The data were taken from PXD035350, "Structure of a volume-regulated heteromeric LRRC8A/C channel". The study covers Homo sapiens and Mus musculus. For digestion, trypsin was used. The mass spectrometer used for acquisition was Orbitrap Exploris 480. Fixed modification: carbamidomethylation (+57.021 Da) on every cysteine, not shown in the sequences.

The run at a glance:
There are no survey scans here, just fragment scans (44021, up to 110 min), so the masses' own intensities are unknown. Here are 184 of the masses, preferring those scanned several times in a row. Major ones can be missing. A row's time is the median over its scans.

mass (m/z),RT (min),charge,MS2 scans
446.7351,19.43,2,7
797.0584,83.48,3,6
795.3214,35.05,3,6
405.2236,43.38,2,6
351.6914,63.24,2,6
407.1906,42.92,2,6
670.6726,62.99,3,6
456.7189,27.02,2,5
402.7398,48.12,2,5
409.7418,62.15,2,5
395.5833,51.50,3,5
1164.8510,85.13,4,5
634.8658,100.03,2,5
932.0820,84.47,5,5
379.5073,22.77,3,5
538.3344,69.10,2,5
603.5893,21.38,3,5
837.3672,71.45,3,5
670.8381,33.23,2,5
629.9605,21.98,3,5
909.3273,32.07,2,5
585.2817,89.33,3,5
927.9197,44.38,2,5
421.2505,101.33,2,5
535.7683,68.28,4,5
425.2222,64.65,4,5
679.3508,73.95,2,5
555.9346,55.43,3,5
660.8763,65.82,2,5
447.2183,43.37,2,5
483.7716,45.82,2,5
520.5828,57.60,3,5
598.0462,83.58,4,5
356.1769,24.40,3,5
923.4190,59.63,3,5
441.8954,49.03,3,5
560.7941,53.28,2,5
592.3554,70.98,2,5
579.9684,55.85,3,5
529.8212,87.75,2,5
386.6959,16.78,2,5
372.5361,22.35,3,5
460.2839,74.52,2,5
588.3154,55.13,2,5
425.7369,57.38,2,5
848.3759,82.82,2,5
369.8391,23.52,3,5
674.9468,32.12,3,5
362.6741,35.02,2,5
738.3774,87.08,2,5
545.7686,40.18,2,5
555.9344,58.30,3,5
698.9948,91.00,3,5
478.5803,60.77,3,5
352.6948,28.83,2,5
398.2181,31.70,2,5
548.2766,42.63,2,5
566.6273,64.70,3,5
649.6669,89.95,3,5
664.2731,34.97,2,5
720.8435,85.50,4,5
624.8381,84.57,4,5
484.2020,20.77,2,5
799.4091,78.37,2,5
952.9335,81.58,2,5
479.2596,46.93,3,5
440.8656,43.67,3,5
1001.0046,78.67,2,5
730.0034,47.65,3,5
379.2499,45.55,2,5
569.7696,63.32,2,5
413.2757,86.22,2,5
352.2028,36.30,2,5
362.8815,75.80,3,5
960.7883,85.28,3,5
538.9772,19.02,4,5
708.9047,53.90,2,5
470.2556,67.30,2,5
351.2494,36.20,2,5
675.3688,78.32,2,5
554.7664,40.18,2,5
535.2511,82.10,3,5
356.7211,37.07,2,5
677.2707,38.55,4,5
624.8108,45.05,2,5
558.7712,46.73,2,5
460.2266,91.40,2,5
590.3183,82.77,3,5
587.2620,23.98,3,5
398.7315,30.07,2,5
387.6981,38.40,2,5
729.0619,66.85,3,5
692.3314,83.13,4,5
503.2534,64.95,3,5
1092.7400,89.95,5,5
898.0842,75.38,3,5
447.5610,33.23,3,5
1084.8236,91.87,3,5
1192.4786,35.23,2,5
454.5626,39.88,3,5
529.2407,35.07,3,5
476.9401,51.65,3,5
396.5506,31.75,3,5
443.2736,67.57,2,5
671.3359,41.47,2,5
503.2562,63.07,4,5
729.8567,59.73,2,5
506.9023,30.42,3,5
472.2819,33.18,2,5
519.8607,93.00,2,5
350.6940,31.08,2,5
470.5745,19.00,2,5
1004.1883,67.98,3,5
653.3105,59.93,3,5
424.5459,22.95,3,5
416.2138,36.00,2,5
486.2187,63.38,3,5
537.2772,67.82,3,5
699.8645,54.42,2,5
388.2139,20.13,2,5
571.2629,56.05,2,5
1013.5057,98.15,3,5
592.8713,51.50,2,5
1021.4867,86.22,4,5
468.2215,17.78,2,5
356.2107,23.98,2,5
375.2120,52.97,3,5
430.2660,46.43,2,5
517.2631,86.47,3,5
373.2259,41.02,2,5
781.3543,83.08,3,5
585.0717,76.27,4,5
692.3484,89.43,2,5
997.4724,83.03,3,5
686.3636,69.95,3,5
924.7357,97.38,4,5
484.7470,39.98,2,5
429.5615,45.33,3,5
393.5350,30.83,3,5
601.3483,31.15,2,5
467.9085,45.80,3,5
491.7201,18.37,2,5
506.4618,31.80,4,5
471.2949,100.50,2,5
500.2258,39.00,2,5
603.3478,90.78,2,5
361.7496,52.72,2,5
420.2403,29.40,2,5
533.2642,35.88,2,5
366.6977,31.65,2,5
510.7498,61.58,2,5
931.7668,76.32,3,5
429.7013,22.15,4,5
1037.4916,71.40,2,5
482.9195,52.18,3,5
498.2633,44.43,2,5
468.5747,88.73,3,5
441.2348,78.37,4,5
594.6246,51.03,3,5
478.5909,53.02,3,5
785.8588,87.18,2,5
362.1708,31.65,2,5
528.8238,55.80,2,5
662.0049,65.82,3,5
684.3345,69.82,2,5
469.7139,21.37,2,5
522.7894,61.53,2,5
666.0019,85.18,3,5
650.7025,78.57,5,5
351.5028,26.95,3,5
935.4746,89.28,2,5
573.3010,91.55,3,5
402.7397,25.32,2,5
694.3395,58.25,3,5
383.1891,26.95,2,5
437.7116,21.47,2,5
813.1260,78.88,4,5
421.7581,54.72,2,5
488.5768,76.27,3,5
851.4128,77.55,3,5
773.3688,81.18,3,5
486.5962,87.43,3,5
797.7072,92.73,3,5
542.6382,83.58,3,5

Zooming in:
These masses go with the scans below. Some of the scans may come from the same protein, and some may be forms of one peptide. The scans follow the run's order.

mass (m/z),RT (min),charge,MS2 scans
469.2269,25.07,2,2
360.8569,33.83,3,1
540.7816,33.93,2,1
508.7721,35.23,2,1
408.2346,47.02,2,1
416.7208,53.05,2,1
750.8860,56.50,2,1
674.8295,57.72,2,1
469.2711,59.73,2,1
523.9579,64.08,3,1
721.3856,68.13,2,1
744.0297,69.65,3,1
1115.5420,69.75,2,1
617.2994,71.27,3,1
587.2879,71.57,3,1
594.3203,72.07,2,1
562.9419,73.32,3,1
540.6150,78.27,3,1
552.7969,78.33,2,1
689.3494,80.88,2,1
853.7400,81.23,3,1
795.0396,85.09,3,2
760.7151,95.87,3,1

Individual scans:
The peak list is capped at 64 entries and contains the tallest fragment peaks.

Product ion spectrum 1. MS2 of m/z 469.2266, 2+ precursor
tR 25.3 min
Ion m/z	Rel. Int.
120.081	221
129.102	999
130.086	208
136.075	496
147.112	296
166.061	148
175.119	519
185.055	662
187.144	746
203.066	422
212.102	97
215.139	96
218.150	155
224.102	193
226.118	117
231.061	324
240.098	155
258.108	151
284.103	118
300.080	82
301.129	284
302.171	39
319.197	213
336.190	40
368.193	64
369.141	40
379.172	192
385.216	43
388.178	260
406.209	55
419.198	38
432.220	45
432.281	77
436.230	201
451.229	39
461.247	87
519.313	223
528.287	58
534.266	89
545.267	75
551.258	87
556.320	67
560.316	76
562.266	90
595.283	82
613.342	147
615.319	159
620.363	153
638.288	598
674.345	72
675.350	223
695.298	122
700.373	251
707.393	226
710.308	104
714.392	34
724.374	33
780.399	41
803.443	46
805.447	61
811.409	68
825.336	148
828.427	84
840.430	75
Candidates, best first: {"DDSTSLTAK": "99%"}
Protein: Myomegalin (PDE4DIP, Q5VU43)
Peak labels: 129.102 y1-H2O | 130.086 y1-NH3 | 147.112 y1 | 203.066 a2 | 218.150 y2 | 231.061 b2 | 300.080 b3-H2O | 302.171 y3-NH3 | 319.197 y3 | 432.281 y4 | 519.313 y5 | 620.363 y6 | 707.393 y7

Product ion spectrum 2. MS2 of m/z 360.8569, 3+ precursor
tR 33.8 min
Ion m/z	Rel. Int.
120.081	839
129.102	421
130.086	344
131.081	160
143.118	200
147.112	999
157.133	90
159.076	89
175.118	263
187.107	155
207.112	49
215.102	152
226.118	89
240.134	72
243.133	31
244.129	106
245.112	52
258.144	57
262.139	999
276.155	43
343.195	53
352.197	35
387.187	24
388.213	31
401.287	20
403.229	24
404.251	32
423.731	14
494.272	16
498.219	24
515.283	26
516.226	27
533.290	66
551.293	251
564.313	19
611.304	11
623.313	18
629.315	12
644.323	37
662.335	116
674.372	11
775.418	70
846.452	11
Candidates, best first: {"FSALEEKEK": "99%"}
Protein: Myomegalin (PDE4DIP, Q5VU43)
Peak labels: 120.081 imm F | 129.102 y1-H2O | 130.086 y1-NH3 | 131.081 SA-CO internal | 147.112 y1 | 159.076 SA internal | 207.112 a2 | 243.133 LE internal | 258.144 y2-H2O | 276.155 y2 | 387.187 EEK internal | 388.213 y6^2+ | 404.251 y3 | 423.731 y7^2+ | 515.283 y4-H2O | 516.226 EEKE internal | 533.290 y4 | 644.323 y5-H2O | 662.335 y5 | 775.418 y6 | 846.452 y7

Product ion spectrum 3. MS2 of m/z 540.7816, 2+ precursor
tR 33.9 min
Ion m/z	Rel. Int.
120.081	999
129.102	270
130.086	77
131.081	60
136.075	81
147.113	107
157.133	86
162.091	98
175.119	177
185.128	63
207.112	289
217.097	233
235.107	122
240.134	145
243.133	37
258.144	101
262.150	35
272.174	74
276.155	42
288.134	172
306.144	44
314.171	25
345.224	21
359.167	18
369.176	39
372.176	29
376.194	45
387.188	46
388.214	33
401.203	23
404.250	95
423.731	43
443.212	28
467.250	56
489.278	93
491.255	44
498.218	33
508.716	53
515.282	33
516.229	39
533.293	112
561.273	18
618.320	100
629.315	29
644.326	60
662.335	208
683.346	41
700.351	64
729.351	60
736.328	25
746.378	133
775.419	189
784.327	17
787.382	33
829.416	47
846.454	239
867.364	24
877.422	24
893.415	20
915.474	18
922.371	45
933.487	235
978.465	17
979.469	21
The same neutral mass as scan 2, at another charge and at about the same time. Shared peaks include scan 2's y2, y3, y4, y5, y6, y6^2+, y7 and y7^2+.
Candidates, best first: {"FSALEEKEK": "99%"}
Protein: Myomegalin (PDE4DIP, Q5VU43)
Peak labels: 120.081 imm F | 129.102 y1-H2O | 130.086 y1-NH3 | 147.113 y1 | 157.133 AL-CO internal | 185.128 AL internal | 207.112 a2 | 217.097 b2-H2O | 235.107 b2 | 243.133 LE internal | 258.144 y2-H2O | 276.155 y2 | 288.134 b3-H2O | 306.144 b3 | 314.171 ALE internal | 369.176 EEK-H2O internal | 372.176 LEE internal | 387.188 EEK internal | 388.214 y6^2+ | 401.203 SALE internal | 404.250 y3 | 423.731 y7^2+ | 443.212 ALEE internal | 467.250 y8^2+ | 515.282 y4-H2O | 516.229 EEKE internal | 533.293 y4 | 644.326 y5-H2O | 662.335 y5 | 775.419 y6 | 846.454 y7 | 915.474 y8-H2O | 933.487 y8

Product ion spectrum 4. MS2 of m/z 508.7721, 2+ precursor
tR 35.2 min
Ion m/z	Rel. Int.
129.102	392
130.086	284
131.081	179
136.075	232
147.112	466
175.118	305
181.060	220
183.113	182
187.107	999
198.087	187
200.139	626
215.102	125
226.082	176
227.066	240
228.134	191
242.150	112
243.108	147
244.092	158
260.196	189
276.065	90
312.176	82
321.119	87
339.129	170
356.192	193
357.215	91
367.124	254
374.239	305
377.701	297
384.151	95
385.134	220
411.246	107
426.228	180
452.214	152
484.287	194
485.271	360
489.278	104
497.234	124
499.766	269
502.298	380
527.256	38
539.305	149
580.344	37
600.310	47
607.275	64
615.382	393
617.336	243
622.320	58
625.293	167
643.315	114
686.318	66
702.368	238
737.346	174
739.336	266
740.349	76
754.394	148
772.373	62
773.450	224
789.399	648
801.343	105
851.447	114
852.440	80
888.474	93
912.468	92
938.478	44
Candidates, best first: {"QDGTIQNLK": "99%"}
Protein: Myomegalin (PDE4DIP, Q5VU43)
Peak labels: 129.102 y1-H2O | 130.086 y1-NH3 | 147.112 y1 | 226.082 b2-H2O | 227.066 b2-NH3 | 244.092 b2 | 260.196 y2 | 356.192 IQN internal | 357.215 y3-NH3 | 374.239 y3 | 384.151 b4-H2O | 385.134 b4-NH3 | 484.287 y4-H2O | 485.271 y4-NH3 | 497.234 b5-H2O | 499.766 precursor-H2O^2+ | 502.298 y4 | 615.382 y5 | 625.293 b6-H2O | 739.336 b7-H2O | 773.450 y7 | 888.474 y8
Probably mixed in: NLSYQVHR (2+), giving 175.118 y1 | 228.134 b2 | 312.176 y2 | 411.246 y3 | 539.305 y4 | 702.368 y5 | 789.399 y6

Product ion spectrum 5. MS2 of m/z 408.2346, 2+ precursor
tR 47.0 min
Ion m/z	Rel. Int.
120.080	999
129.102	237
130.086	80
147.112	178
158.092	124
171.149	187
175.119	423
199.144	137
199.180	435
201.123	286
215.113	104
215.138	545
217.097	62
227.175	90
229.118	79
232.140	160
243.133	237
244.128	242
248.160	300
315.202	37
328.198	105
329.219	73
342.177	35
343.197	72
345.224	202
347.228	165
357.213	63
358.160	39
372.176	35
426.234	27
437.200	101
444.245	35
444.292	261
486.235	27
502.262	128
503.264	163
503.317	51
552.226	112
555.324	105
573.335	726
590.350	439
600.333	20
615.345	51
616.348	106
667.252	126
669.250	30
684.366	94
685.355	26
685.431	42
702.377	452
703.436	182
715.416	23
Candidates, best first: {"LEEVLGR": "99%"}
Protein: Myomegalin (PDE4DIP, Q5VU43) (or a close relative)
Peak labels: 158.092 y1-NH3 | 175.119 y1 | 215.113 y2-NH3 | 215.138 a2 | 232.140 y2 | 243.133 b2 | 328.198 y3-NH3 | 345.224 y3 | 358.160 EEV internal | 372.176 b3 | 444.292 y4 | 555.324 y5-H2O | 573.335 y5 | 684.366 y6-H2O | 685.355 y6-NH3 | 702.377 y6

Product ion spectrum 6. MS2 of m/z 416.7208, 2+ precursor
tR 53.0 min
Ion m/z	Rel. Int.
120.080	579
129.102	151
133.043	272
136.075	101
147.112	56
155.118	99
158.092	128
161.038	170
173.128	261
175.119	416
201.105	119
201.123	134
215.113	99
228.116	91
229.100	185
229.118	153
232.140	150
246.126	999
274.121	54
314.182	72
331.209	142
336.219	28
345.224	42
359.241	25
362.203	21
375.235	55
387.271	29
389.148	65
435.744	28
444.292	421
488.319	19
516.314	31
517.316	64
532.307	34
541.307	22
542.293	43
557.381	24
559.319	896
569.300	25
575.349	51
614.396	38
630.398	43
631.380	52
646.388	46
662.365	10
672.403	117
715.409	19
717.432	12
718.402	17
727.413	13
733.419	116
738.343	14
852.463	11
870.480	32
Candidates, best first: {"CLPSVTR": "40%", "something unlisted": "60%"}
Protein: Vesicle transport protein SFT2C (SFT2D3, Q587I9), if the peptide is right
Peak labels: 133.043 a1 | 158.092 y1-NH3 | 173.128 VT-CO internal | 175.119 y1 | 201.123 VT internal | 246.126 a2 | 274.121 b2 | 375.235 y3 | 541.307 y5-H2O | 542.293 y5-NH3 | 559.319 y5 | 672.403 y6

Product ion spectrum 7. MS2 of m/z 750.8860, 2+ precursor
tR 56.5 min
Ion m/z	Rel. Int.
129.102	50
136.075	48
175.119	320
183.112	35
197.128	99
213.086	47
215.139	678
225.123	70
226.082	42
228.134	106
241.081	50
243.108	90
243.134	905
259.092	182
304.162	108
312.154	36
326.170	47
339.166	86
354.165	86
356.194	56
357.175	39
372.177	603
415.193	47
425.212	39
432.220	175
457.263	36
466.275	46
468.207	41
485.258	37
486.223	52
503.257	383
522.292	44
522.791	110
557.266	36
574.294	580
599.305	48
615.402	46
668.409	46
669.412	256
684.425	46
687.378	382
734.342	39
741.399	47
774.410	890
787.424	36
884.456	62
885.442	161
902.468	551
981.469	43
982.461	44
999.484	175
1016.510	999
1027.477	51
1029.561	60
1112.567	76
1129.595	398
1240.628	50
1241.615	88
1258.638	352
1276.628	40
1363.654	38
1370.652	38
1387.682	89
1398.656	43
Candidates, best first: {"IEELNQSLAAQER": "99%"}
Protein: Myomegalin (PDE4DIP, Q5VU43)
Peak labels: 175.119 y1 | 215.139 a2 | 225.123 b2-H2O | 228.134 LN internal | 241.081 EE-H2O internal | 243.108 NQ internal | 243.134 b2 | 259.092 EE internal | 304.162 y2 | 339.166 ELN-H2O internal | 354.165 b3-H2O | 356.194 LNQ internal | 357.175 ELN internal | 372.177 b3 | 415.193 y3-NH3 | 432.220 y3 | 457.263 a4 | 485.258 b4 | 503.257 y4 | 557.266 y5-NH3 | 574.294 y5 | 599.305 b5 | 687.378 y6 | 774.410 y7 | 884.456 y8-H2O | 885.442 y8-NH3 | 902.468 y8 | 999.484 y9-NH3 | 1016.510 y9 | 1112.567 y10-NH3 | 1129.595 y10 | 1240.628 y11-H2O | 1241.615 y11-NH3 | 1258.638 y11 | 1370.652 y12-NH3 | 1387.682 y12

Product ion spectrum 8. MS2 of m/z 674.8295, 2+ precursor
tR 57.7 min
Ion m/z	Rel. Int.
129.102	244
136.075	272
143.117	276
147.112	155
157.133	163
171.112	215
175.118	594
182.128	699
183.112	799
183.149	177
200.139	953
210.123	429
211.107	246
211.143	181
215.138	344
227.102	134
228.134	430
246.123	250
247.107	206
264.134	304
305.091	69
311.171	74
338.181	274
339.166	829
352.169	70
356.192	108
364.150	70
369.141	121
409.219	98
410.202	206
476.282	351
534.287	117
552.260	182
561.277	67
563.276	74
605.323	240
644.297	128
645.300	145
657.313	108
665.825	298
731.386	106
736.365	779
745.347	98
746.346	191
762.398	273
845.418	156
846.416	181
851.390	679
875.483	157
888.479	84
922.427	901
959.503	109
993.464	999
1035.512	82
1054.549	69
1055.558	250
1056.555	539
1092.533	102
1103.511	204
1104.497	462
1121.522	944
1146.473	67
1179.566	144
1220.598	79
Candidates, best first: {"QVQAADMESLTR": "99%"}
Protein: Myomegalin (PDE4DIP, Q5VU43)
Peak labels: 175.118 y1 | 200.139 a2 | 210.123 b2-H2O | 211.107 b2-NH3 | 215.138 LT internal | 228.134 b2 | 338.181 b3-H2O | 339.166 b3-NH3 | 356.192 b3 | 409.219 b4-H2O | 410.202 b4-NH3 | 476.282 y4 | 552.260 y10-H2O^2+ | 605.323 y5 | 665.825 precursor-H2O^2+ | 736.365 y6 | 851.390 y7 | 922.427 y8 | 993.464 y9 | 1103.511 y10-H2O | 1104.497 y10-NH3 | 1121.522 y10 | 1220.598 y11

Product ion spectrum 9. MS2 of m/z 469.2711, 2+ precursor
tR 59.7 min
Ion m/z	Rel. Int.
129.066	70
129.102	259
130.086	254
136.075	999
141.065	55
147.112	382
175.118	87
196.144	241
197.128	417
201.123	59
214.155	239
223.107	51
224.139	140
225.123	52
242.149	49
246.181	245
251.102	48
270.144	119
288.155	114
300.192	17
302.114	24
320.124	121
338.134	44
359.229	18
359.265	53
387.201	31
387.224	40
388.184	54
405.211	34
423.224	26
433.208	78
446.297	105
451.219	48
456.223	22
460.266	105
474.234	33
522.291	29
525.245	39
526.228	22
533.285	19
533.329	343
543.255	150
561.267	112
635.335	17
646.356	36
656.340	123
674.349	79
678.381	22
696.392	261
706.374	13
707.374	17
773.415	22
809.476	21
Candidates, best first: {"QLYSSLVK": "99%"}
Protein: Myomegalin (PDE4DIP, Q5VU43)
Peak labels: 129.102 y1-H2O | 130.086 y1-NH3 | 136.075 imm Y | 147.112 y1 | 201.123 SL internal | 214.155 a2 | 223.107 YS-CO internal | 224.139 b2-H2O | 225.123 b2-NH3 | 242.149 b2 | 246.181 y2 | 251.102 YS internal | 270.144 SSL-H2O internal | 288.155 SSL internal | 300.192 SLV internal | 320.124 YSS-H2O internal | 338.134 YSS internal | 359.265 y3 | 387.201 b3-H2O | 387.224 SSLV internal | 388.184 b3-NH3 | 405.211 b3 | 446.297 y4 | 451.219 LYSS internal | 460.266 precursor-H2O^2+ | 474.234 b4-H2O | 533.329 y5 | 561.267 b5-H2O | 674.349 b6-H2O | 678.381 y6-H2O | 696.392 y6 | 773.415 b7-H2O | 809.476 y7

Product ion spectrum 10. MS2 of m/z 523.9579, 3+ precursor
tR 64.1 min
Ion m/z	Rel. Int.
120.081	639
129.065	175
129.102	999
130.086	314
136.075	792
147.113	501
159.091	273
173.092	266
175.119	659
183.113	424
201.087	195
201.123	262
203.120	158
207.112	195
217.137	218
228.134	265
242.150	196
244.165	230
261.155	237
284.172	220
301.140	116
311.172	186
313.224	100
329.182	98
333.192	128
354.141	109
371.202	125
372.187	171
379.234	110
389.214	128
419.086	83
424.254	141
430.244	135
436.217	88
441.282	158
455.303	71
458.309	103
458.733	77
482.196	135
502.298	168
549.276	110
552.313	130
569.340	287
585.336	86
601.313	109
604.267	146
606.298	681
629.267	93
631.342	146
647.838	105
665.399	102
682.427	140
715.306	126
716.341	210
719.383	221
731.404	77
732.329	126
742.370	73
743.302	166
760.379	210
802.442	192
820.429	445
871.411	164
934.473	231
Candidates, best first: {"KALQQLQEELQNK": "99%"}
Protein: Myomegalin (PDE4DIP, Q5VU43)
Peak labels: 129.102 y1-H2O | 130.086 y1-NH3 | 147.113 y1 | 183.113 b2-NH3 | 261.155 y2 | 313.224 b3 | 371.202 y3-H2O | 372.187 y3-NH3 | 389.214 y3 | 424.254 b4-NH3 | 441.282 b4 | 502.298 y4 | 552.313 b5-NH3 | 569.340 b5 | 631.342 y5 | 665.399 b6-NH3 | 682.427 b6 | 742.370 y6-H2O | 760.379 y6 | 871.411 y7-NH3
Probably mixed in: SEHQFNIDSMVHK (3+), giving 284.172 y2 | 354.141 b3 | 482.196 b4 | 601.313 y5 | 629.267 b5 | 716.341 y6

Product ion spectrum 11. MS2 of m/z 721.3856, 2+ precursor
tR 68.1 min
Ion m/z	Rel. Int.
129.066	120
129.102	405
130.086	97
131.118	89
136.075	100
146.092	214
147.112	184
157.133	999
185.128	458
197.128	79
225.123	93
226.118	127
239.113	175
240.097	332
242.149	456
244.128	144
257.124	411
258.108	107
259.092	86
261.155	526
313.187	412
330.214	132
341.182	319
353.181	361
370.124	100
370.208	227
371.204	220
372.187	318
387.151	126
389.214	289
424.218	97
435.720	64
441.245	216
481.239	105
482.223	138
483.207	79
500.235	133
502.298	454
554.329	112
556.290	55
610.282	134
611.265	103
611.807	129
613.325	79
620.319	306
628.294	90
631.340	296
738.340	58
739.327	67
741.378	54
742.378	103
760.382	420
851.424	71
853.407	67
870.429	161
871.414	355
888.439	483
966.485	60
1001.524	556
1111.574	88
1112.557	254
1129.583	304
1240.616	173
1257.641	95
Relative to scan 10, the neutral mass is about 128.10 Da lighter. Recurring here: that scan's y1, y2, y3, y4, y5 and y6. Moved by the same mass: scan 10's b3 to 185.128 (b2 here), b4 to 313.187 (b3 here), b5 to 441.245 (b4 here), b6 to 554.329 (b5 here).
Candidates, best first: {"ALQQLQEELQNK": "99%"}
Protein: Myomegalin (PDE4DIP, Q5VU43)
Peak labels: 129.102 y1-H2O | 130.086 y1-NH3 | 147.112 y1 | 157.133 a2 | 185.128 b2 | 240.097 QE-H2O internal | 242.149 LQ internal | 244.128 y2-NH3 | 257.124 QQ internal | 258.108 QE internal | 259.092 EE internal | 261.155 y2 | 313.187 b3 | 370.208 LQQ internal | 371.204 y3-H2O | 372.187 y3-NH3 | 387.151 QEE internal | 389.214 y3 | 424.218 b4-NH3 | 435.720 y7-H2O^2+ | 441.245 b4 | 500.235 LQEE internal | 502.298 y4 | 554.329 b5 | 556.290 y9-H2O^2+ | 613.325 y5-H2O | 620.319 y10-H2O^2+ | 631.340 y5 | 742.378 y6-H2O | 760.382 y6 | 870.429 y7-H2O | 871.414 y7-NH3 | 888.439 y7 | 1001.524 y8 | 1111.574 y9-H2O | 1112.557 y9-NH3 | 1129.583 y9 | 1240.616 y10-NH3 | 1257.641 y10

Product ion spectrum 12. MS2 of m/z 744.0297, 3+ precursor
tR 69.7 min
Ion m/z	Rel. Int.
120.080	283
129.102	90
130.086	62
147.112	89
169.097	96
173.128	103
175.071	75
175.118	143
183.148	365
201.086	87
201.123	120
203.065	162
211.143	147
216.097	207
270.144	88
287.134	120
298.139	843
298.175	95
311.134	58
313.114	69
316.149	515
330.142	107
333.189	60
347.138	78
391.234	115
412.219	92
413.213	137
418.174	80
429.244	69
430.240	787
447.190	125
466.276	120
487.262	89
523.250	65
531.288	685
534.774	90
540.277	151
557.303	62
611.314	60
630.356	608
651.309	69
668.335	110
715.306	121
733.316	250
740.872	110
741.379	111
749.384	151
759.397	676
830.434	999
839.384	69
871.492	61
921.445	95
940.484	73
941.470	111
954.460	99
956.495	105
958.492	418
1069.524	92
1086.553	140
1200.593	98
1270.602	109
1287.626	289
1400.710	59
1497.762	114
Candidates, best first: {"DSLMSQAPISNQQAEVTPTGR": "99%"}
Protein: Myomegalin (PDE4DIP, Q5VU43)
Peak labels: 169.097 AP internal | 173.128 SL-CO internal | 175.071 a2 | 175.118 y1 | 183.148 PI-CO internal | 201.086 AE internal | 201.123 SL internal | 203.065 b2 | 211.143 PI internal | 216.097 SQ internal | 287.134 SQA internal | 298.139 b3-H2O | 298.175 PIS internal | 316.149 b3 | 330.142 SNQ internal | 333.189 y3 | 347.138 MSQ internal | 412.219 PISN internal | 413.213 y4-NH3 | 418.174 MSQA internal | 430.240 y4 | 447.190 b4 | 531.288 y5 | 534.774 y10-H2O^2+ | 540.277 PISNQ internal | 630.356 y6 | 668.335 PISNQQ internal | 715.306 b7-H2O | 733.316 b7 | 740.872 y14-NH3^2+ | 741.379 y14-NH3^2+ iso1 | 749.384 y14^2+ | 759.397 y7 | 830.434 y8 | 940.484 y9-H2O | 941.470 y9-NH3 | 958.492 y9 | 1069.524 y10-NH3 | 1086.553 y10 | 1200.593 y11 | 1270.602 y12-NH3 | 1287.626 y12 | 1400.710 y13 | 1497.762 y14

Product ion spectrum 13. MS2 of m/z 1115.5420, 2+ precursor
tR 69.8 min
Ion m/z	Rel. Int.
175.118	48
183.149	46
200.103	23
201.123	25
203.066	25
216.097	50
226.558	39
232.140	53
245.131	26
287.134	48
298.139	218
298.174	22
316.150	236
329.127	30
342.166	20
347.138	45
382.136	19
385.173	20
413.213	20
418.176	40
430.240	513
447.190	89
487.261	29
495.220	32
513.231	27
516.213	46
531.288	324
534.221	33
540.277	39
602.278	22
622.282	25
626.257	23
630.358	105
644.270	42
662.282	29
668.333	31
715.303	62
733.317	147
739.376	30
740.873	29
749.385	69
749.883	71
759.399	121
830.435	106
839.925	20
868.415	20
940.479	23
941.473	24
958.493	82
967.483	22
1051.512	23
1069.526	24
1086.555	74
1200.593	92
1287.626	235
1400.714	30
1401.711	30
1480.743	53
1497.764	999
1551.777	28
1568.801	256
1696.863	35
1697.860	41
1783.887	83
Same neutral mass as scan 12, in a different charge state and at about the same time. The peaks in common include that scan's y8, y9, y10, y11, y12, y13, y14 and y14^2+.
Candidates, best first: {"DSLMSQAPISNQQAEVTPTGR": "99%"}
Protein: Myomegalin (PDE4DIP, Q5VU43)
Peak labels: 175.118 y1 | 200.103 QA internal | 201.123 SL internal | 203.066 b2 | 216.097 SQ internal | 232.140 y2 | 245.131 LM internal | 287.134 SQA internal | 298.139 b3-H2O | 298.174 PIS internal | 316.150 b3 | 329.127 MSQ-H2O internal | 347.138 MSQ internal | 413.213 y4-NH3 | 418.176 MSQA internal | 430.240 y4 | 447.190 b4 | 516.213 b5-H2O | 531.288 y5 | 534.221 b5 | 540.277 PISNQ internal | 630.358 y6 | 644.270 b6-H2O | 662.282 b6 | 668.333 PISNQQ internal | 715.303 b7-H2O | 733.317 b7 | 740.873 y14-NH3^2+ | 749.385 y14^2+ | 749.883 y14^2+ iso1 | 759.399 y7 | 830.435 y8 | 839.925 y16-H2O^2+ | 940.479 y9-H2O | 941.473 y9-NH3 | 958.493 y9 | 1069.526 y10-NH3 | 1086.555 y10 | 1200.593 y11 | 1287.626 y12 | 1400.714 y13 | 1401.711 y13 iso1 | 1480.743 y14-NH3 | 1497.764 y14 | 1551.777 y15-NH3 | 1568.801 y15 | 1696.863 y16 | 1697.860 y16 iso1 | 1783.887 y17

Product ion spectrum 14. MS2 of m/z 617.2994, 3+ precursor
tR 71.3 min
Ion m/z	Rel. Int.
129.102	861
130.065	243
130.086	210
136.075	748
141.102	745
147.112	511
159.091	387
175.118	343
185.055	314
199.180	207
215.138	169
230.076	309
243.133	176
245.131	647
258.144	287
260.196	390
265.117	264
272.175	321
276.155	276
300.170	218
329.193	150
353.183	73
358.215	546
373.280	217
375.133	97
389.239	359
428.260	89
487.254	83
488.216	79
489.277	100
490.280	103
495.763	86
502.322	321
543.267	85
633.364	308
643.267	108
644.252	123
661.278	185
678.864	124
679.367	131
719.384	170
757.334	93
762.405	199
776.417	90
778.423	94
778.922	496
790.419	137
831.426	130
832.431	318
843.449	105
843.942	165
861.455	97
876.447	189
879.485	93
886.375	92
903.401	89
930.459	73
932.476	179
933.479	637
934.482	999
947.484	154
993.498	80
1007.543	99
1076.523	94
Candidates, best first: {"DNSDKTLEANEMLLEK": "99%"}
Protein: Myomegalin (PDE4DIP, Q5VU43)
Peak labels: 129.102 y1-H2O | 130.086 y1-NH3 | 147.112 y1 | 230.076 b2 | 258.144 y2-H2O | 276.155 y2 | 358.215 MLL internal | 375.133 NEM internal | 389.239 y3 | 487.254 EMLL internal | 488.216 NEML internal | 502.322 y4 | 633.364 y5 | 643.267 b6-H2O | 644.252 b6-NH3 | 661.278 b6 | 757.334 b7-NH3 | 762.405 y6 | 876.447 y7 | 886.375 b8-NH3 | 903.401 b8 | 930.459 y8-NH3 | 947.484 y8 | 1076.523 y9

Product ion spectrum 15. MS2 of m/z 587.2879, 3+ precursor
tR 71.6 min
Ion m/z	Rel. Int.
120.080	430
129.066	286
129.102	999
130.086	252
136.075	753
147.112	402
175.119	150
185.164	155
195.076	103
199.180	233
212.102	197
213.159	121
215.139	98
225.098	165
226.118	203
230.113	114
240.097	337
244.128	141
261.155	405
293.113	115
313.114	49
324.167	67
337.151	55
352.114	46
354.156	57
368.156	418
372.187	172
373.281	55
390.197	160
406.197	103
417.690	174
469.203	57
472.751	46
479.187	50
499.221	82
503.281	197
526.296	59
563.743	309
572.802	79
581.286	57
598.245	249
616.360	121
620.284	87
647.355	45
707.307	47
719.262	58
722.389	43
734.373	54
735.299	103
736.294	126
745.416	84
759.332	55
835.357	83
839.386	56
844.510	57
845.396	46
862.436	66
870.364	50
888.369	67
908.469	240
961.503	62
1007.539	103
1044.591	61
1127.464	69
Candidates, best first: {"QQETEHVYELLENK": "99%"}
Protein: Myomegalin (PDE4DIP, Q5VU43)
Peak labels: 129.102 y1-H2O | 130.086 y1-NH3 | 136.075 imm Y | 147.112 y1 | 240.097 b2-NH3 | 244.128 y2-NH3 | 261.155 y2 | 293.113 YE internal | 368.156 b3-H2O | 372.187 y3-H2O | 390.197 y3 | 406.197 YEL internal | 417.690 b7-H2O^2+ | 469.203 b4-H2O | 499.221 b8-H2O^2+ | 503.281 y4 | 563.743 b9-H2O^2+ | 572.802 y9^2+ | 581.286 precursor-H2O^3+ | 598.245 b5-H2O | 616.360 y5 | 620.284 b10-H2O^2+ | 735.299 b6-H2O | 736.294 b6-NH3 | 835.357 b7-NH3 | 908.469 y7 | 1007.539 y8 | 1127.464 b9-NH3

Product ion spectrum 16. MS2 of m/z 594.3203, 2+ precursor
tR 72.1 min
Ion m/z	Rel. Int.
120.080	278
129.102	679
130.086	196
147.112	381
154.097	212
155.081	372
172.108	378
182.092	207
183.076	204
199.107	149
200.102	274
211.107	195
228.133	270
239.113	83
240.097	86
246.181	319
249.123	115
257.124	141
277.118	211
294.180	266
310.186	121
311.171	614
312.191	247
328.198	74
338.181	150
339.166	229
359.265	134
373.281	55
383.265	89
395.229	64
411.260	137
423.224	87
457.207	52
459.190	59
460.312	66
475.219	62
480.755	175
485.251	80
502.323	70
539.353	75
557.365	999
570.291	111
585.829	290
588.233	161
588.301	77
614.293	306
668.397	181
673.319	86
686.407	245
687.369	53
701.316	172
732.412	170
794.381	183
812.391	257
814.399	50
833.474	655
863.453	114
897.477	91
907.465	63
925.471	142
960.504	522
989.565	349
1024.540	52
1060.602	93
Candidates, best first: {"VQPMTEELLK": "99%"}
Protein: Myomegalin (PDE4DIP, Q5VU43)
Peak labels: 129.102 y1-H2O | 130.086 y1-NH3 | 147.112 y1 | 211.107 b2-NH3 | 228.133 b2 | 373.281 y3 | 423.224 y7-H2O^2+ | 480.755 y8^2+ | 502.323 y4 | 732.412 y6 | 863.453 y7 | 960.504 y8
Probably mixed in: QAGVFEPTIVK (2+), giving 200.102 b2 | 246.181 y2 | 257.124 b3 | 359.265 y3 | 460.312 y4 | 557.365 y5 | 686.407 y6 | 833.474 y7 | 989.565 y9 | 1060.602 y10

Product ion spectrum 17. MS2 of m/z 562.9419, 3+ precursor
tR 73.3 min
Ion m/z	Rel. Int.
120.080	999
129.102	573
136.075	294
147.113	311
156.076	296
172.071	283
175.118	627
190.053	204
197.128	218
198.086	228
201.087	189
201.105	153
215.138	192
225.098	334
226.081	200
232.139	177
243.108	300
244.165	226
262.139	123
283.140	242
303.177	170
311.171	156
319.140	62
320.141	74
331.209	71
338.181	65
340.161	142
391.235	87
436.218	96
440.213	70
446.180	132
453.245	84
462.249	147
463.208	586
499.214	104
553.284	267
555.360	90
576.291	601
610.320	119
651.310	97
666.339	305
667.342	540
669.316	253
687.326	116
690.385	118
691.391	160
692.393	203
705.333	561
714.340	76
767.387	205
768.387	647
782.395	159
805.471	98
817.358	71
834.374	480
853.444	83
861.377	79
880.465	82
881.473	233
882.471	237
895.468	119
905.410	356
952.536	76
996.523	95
Candidates, best first: {"LGPGQSEIAEELCQR": "99%"}
Protein: Myomegalin (PDE4DIP, Q5VU43)
Peak labels: 175.118 y1 | 283.140 PGQ internal | 303.177 y2 | 340.161 GPGQ internal | 436.218 b5-NH3 | 446.180 y3-NH3 | 453.245 b5 | 463.208 y3 | 499.214 PGQSE internal | 576.291 y4 | 651.310 b7-H2O | 669.316 b7 | 687.326 y5-H2O | 705.333 y5 | 782.395 b8 | 834.374 y6 | 853.444 b9 | 905.410 y7

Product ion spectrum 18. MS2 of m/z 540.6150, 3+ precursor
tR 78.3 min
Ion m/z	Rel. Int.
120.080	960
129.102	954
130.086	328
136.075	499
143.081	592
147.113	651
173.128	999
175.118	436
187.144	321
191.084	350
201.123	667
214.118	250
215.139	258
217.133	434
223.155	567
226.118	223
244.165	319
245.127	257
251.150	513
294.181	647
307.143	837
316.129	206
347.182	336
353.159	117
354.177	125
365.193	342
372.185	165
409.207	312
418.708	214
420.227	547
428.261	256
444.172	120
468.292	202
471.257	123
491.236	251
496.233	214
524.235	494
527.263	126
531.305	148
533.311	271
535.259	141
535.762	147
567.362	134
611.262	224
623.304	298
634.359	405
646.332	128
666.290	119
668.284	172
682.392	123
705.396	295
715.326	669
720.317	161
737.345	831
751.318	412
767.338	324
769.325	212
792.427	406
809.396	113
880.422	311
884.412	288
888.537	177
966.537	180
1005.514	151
Candidates, best first: {"NKEVEDLSATLLCK": "99%"}
Protein: Myomegalin (PDE4DIP, Q5VU43)
Peak labels: 129.102 y1-H2O | 130.086 y1-NH3 | 147.113 y1 | 226.118 b2-NH3 | 307.143 y2 | 354.177 b3-H2O | 372.185 b3 | 420.227 y3 | 471.257 b4 | 533.311 y4 | 535.259 b10-H2O^2+ | 535.762 b10-H2O^2+ iso1 | 634.359 y5 | 705.396 y6 | 715.326 b6 | 792.427 y7

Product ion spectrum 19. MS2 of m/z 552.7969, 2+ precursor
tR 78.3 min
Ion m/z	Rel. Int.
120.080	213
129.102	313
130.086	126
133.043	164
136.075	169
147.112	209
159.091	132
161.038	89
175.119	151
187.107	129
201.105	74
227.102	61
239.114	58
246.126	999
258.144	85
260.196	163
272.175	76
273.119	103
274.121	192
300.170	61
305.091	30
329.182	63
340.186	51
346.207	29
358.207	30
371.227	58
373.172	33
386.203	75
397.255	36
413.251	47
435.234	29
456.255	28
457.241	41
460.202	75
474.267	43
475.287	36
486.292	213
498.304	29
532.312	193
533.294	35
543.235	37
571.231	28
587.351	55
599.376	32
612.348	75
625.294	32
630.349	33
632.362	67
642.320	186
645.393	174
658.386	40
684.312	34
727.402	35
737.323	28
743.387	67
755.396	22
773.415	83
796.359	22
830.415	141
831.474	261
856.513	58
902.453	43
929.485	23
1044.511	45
Candidates, best first: {"CIWLGSQIK": "99%"}
Protein: Protein FAM98B (FAM98B, Q52LJ0)
Peak labels: 129.102 y1-H2O | 130.086 y1-NH3 | 133.043 a1 | 147.112 y1 | 159.091 imm W | 246.126 a2 | 258.144 y5-NH3^2+ | 260.196 y2 | 272.175 IW-CO internal | 273.119 GSQ internal | 274.121 b2 | 300.170 IW internal | 329.182 SQI internal | 371.227 y3-NH3 | 386.203 LGSQ internal | 460.202 b3 | 475.287 y4 | 532.312 y5 | 645.393 y6 | 831.474 y7

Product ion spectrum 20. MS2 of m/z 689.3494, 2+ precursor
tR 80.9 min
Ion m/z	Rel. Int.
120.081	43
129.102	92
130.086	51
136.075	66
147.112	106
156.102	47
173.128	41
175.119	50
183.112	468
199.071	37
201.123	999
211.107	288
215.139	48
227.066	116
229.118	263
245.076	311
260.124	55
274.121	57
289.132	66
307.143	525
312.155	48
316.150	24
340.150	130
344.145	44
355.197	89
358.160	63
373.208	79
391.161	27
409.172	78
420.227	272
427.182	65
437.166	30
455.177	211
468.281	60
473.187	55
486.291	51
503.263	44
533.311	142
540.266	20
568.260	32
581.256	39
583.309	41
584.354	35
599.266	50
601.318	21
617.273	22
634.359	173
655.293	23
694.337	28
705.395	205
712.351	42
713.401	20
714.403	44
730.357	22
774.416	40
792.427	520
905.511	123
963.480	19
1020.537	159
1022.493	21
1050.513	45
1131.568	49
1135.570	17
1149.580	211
Against scan 18, the neutral mass is about 242.14 Da lighter. The peaks in common include that scan's y1, y2, y3, y4, y5, y6 and y7. Shifted by that mass: scan 18's b4 to 229.118 (b2 here), b6 to 473.187 (b4 here).
Candidates, best first: {"EVEDLSATLLCK": "99%"}
Protein: Myomegalin (PDE4DIP, Q5VU43)
Peak labels: 129.102 y1-H2O | 130.086 y1-NH3 | 147.112 y1 | 201.123 a2 | 211.107 b2-H2O | 215.139 TL internal | 227.066 ED-H2O internal | 229.118 b2 | 245.076 ED internal | 260.124 SAT internal | 274.121 LC internal | 289.132 y2-H2O | 307.143 y2 | 316.150 DLS internal | 340.150 b3-H2O | 344.145 VED internal | 358.160 b3 | 373.208 LSAT internal | 420.227 y3 | 455.177 b4-H2O | 473.187 b4 | 533.311 y4 | 568.260 b5-H2O | 634.359 y5 | 655.293 b6-H2O | 705.395 y6 | 774.416 y7-H2O | 792.427 y7 | 905.511 y8 | 1020.537 y9 | 1131.568 y10-H2O | 1149.580 y10

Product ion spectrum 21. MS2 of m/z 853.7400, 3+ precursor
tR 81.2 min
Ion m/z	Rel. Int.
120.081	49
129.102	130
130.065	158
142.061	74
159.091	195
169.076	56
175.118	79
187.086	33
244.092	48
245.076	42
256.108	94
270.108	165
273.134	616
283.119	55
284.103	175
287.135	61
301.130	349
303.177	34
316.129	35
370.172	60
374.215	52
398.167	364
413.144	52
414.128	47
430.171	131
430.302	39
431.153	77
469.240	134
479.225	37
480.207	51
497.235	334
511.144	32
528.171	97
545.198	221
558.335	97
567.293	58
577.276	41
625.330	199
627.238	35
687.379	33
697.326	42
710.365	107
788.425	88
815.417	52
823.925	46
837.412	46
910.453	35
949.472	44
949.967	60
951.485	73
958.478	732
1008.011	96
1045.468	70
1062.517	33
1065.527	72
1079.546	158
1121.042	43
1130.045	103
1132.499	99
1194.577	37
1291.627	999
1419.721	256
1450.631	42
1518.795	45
Candidates, best first: {"NWEDVPGDQVKPDQYTEALAQR": "99%"}
Protein: Myomegalin (PDE4DIP, Q5VU43)
Peak labels: 159.091 imm W | 175.118 y1 | 244.092 DQ internal | 245.076 ED internal | 270.108 PGD internal | 273.134 a2 | 283.119 b2-H2O | 284.103 b2-NH3 | 301.130 b2 | 303.177 y2 | 316.129 WE internal | 374.215 y3 | 398.167 PGDQ internal | 413.144 b3-NH3 | 430.171 b3 | 431.153 WED internal | 469.240 KPDQ internal | 497.235 PGDQV internal | 528.171 b4-NH3 | 545.198 b4 | 558.335 y5 | 625.330 PGDQVK internal | 627.238 b5-NH3 | 687.379 y6 | 710.365 y12^2+ | 788.425 y7 | 815.417 y14-NH3^2+ | 823.925 y14^2+ | 949.472 y17-H2O^2+ | 949.967 y17-NH3^2+ | 951.485 y8 | 958.478 y17^2+ | 1008.011 y18^2+ | 1062.517 y9-NH3 | 1065.527 y19^2+ | 1079.546 y9 | 1121.042 y20-H2O^2+ | 1130.045 y20^2+ | 1194.577 y10 | 1291.627 y11 | 1419.721 y12 | 1518.795 y13

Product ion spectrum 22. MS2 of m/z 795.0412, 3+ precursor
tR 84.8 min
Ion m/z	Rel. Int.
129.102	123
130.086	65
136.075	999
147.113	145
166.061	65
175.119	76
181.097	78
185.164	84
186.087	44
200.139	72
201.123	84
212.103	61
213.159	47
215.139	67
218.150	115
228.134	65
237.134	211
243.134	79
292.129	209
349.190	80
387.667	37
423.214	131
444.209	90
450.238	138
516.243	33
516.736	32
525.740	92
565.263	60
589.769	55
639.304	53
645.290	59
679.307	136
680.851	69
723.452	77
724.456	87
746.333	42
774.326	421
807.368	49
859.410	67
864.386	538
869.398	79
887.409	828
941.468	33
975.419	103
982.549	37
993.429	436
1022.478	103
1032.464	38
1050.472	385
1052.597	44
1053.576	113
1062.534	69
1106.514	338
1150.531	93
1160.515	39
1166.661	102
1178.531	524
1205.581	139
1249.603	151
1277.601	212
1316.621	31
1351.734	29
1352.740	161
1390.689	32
Candidates, best first: {"ERETEELYQVIEGQNDTMAK": "99%"}
Protein: Myomegalin (PDE4DIP, Q5VU43)
Peak labels: 129.102 y1-H2O | 130.086 y1-NH3 | 136.075 imm Y | 147.113 y1 | 185.164 VI-CO internal | 186.087 GQ internal | 200.139 y2-H2O | 201.123 y2-NH3 | 213.159 VI internal | 215.139 EL-CO internal | 218.150 y2 | 228.134 QV internal | 243.134 EL internal | 292.129 YQ internal | 349.190 y3 | 387.667 b6^2+ | 444.209 b7^2+ | 450.238 y4 | 516.243 b4 | 516.736 b8-H2O^2+ | 525.740 b8^2+ | 565.263 y5 | 589.769 b9^2+ | 639.304 b10^2+ | 645.290 b5 | 679.307 y6 | 746.333 a6 | 774.326 b6 | 807.368 y7 | 859.410 a7 | 864.386 y8 | 869.398 b7-H2O | 887.409 b7 | 975.419 y9-H2O | 993.429 y9 | 1022.478 a8 | 1032.464 b8-H2O | 1050.472 b8 | 1106.514 y10 | 1150.531 a9 | 1160.515 b9-H2O | 1178.531 b9 | 1205.581 y11 | 1249.603 a10 | 1277.601 b10 | 1316.621 y12-NH3 | 1390.689 b11

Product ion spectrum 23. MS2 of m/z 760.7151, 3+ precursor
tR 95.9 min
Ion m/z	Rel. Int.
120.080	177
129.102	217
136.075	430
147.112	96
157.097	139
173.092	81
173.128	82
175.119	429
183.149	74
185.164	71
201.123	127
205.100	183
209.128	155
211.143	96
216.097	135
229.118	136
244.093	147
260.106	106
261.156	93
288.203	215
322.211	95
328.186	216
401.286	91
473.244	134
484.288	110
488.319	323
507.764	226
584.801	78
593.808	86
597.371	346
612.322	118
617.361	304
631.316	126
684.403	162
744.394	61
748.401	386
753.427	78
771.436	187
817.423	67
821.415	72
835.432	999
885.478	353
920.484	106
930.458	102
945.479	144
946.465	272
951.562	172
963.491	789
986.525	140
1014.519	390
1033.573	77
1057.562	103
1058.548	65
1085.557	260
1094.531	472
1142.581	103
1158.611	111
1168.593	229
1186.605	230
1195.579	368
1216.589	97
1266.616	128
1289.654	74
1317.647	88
Candidates, best first: {"LRDVLSSNEATMQSMESLLR": "99%"}
Protein: Myomegalin (PDE4DIP, Q5VU43)
Peak labels: 173.092 AT internal | 173.128 LS-CO internal | 175.119 y1 | 201.123 LS internal | 216.097 QS internal | 244.093 NE internal | 260.106 MQ internal | 288.203 y2 | 328.186 DVL internal | 401.286 y3 | 473.244 y8-H2O^2+ | 484.288 b4 | 488.319 y4 | 507.764 b9^2+ | 584.801 b11-H2O^2+ | 593.808 b11^2+ | 597.371 b5 | 617.361 y5 | 684.403 b6 | 748.401 y6 | 753.427 b7-H2O | 771.436 b7 | 817.423 y7-H2O | 835.432 y7 | 885.478 b8 | 945.479 y8-H2O | 946.465 y8-NH3 | 963.491 y8 | 986.525 a9 | 1014.519 b9 | 1057.562 a10 | 1085.557 b10 | 1094.531 y9 | 1158.611 a11 | 1168.593 b11-H2O | 1186.605 b11 | 1195.579 y10 | 1266.616 y11 | 1289.654 a12 | 1317.647 b12

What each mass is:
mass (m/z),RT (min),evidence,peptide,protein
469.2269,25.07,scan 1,DDSTSLTAK,PDE4DIP
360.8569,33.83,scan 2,FSALEEKEK,PDE4DIP
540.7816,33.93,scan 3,FSALEEKEK,PDE4DIP
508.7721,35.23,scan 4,QDGTIQNLK,PDE4DIP
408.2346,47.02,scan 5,LEEVLGR,PDE4DIP (or a close relative)
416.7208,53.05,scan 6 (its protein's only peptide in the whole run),CLPSVTR (only a guess),"SFT2D3, if the peptide is right (rests on one peptide)"
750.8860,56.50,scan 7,IEELNQSLAAQER,PDE4DIP
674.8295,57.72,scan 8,QVQAADMESLTR,PDE4DIP
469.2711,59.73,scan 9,QLYSSLVK,PDE4DIP
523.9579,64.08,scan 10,KALQQLQEELQNK,PDE4DIP
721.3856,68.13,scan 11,ALQQLQEELQNK,PDE4DIP
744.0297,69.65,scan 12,DSLMSQAPISNQQAEVTPTGR,PDE4DIP
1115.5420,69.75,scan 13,DSLMSQAPISNQQAEVTPTGR,PDE4DIP
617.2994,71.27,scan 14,DNSDKTLEANEMLLEK,PDE4DIP
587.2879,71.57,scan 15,QQETEHVYELLENK,PDE4DIP
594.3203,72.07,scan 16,VQPMTEELLK,PDE4DIP
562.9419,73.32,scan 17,LGPGQSEIAEELCQR,PDE4DIP
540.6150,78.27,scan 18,NKEVEDLSATLLCK,PDE4DIP
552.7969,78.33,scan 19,CIWLGSQIK,FAM98B
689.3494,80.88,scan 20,EVEDLSATLLCK,PDE4DIP
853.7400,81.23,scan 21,NWEDVPGDQVKPDQYTEALAQR,PDE4DIP
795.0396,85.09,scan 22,ERETEELYQVIEGQNDTMAK,PDE4DIP
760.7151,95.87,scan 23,LRDVLSSNEATMQSMESLLR,PDE4DIP

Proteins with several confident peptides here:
- Scans 1, 2, 3, 4, 5, 7, 8, 9, 10, 11, 12, 13, 14, 15, 16, 17, 18, 20, 21, 22 and 23: 19 peptides of Myomegalin (PDE4DIP, Q5VU43). These scans cover residues 95-108, 150-171, 175-187, 211-220, 279-287, 294-313, 402-414, 461-476, 496-504, 523-542, 591-619, 688-708, 724-732, 791-802, 882-889 and 917-923 of its 2346 residues. 1 of the peptides could also come from a close relative.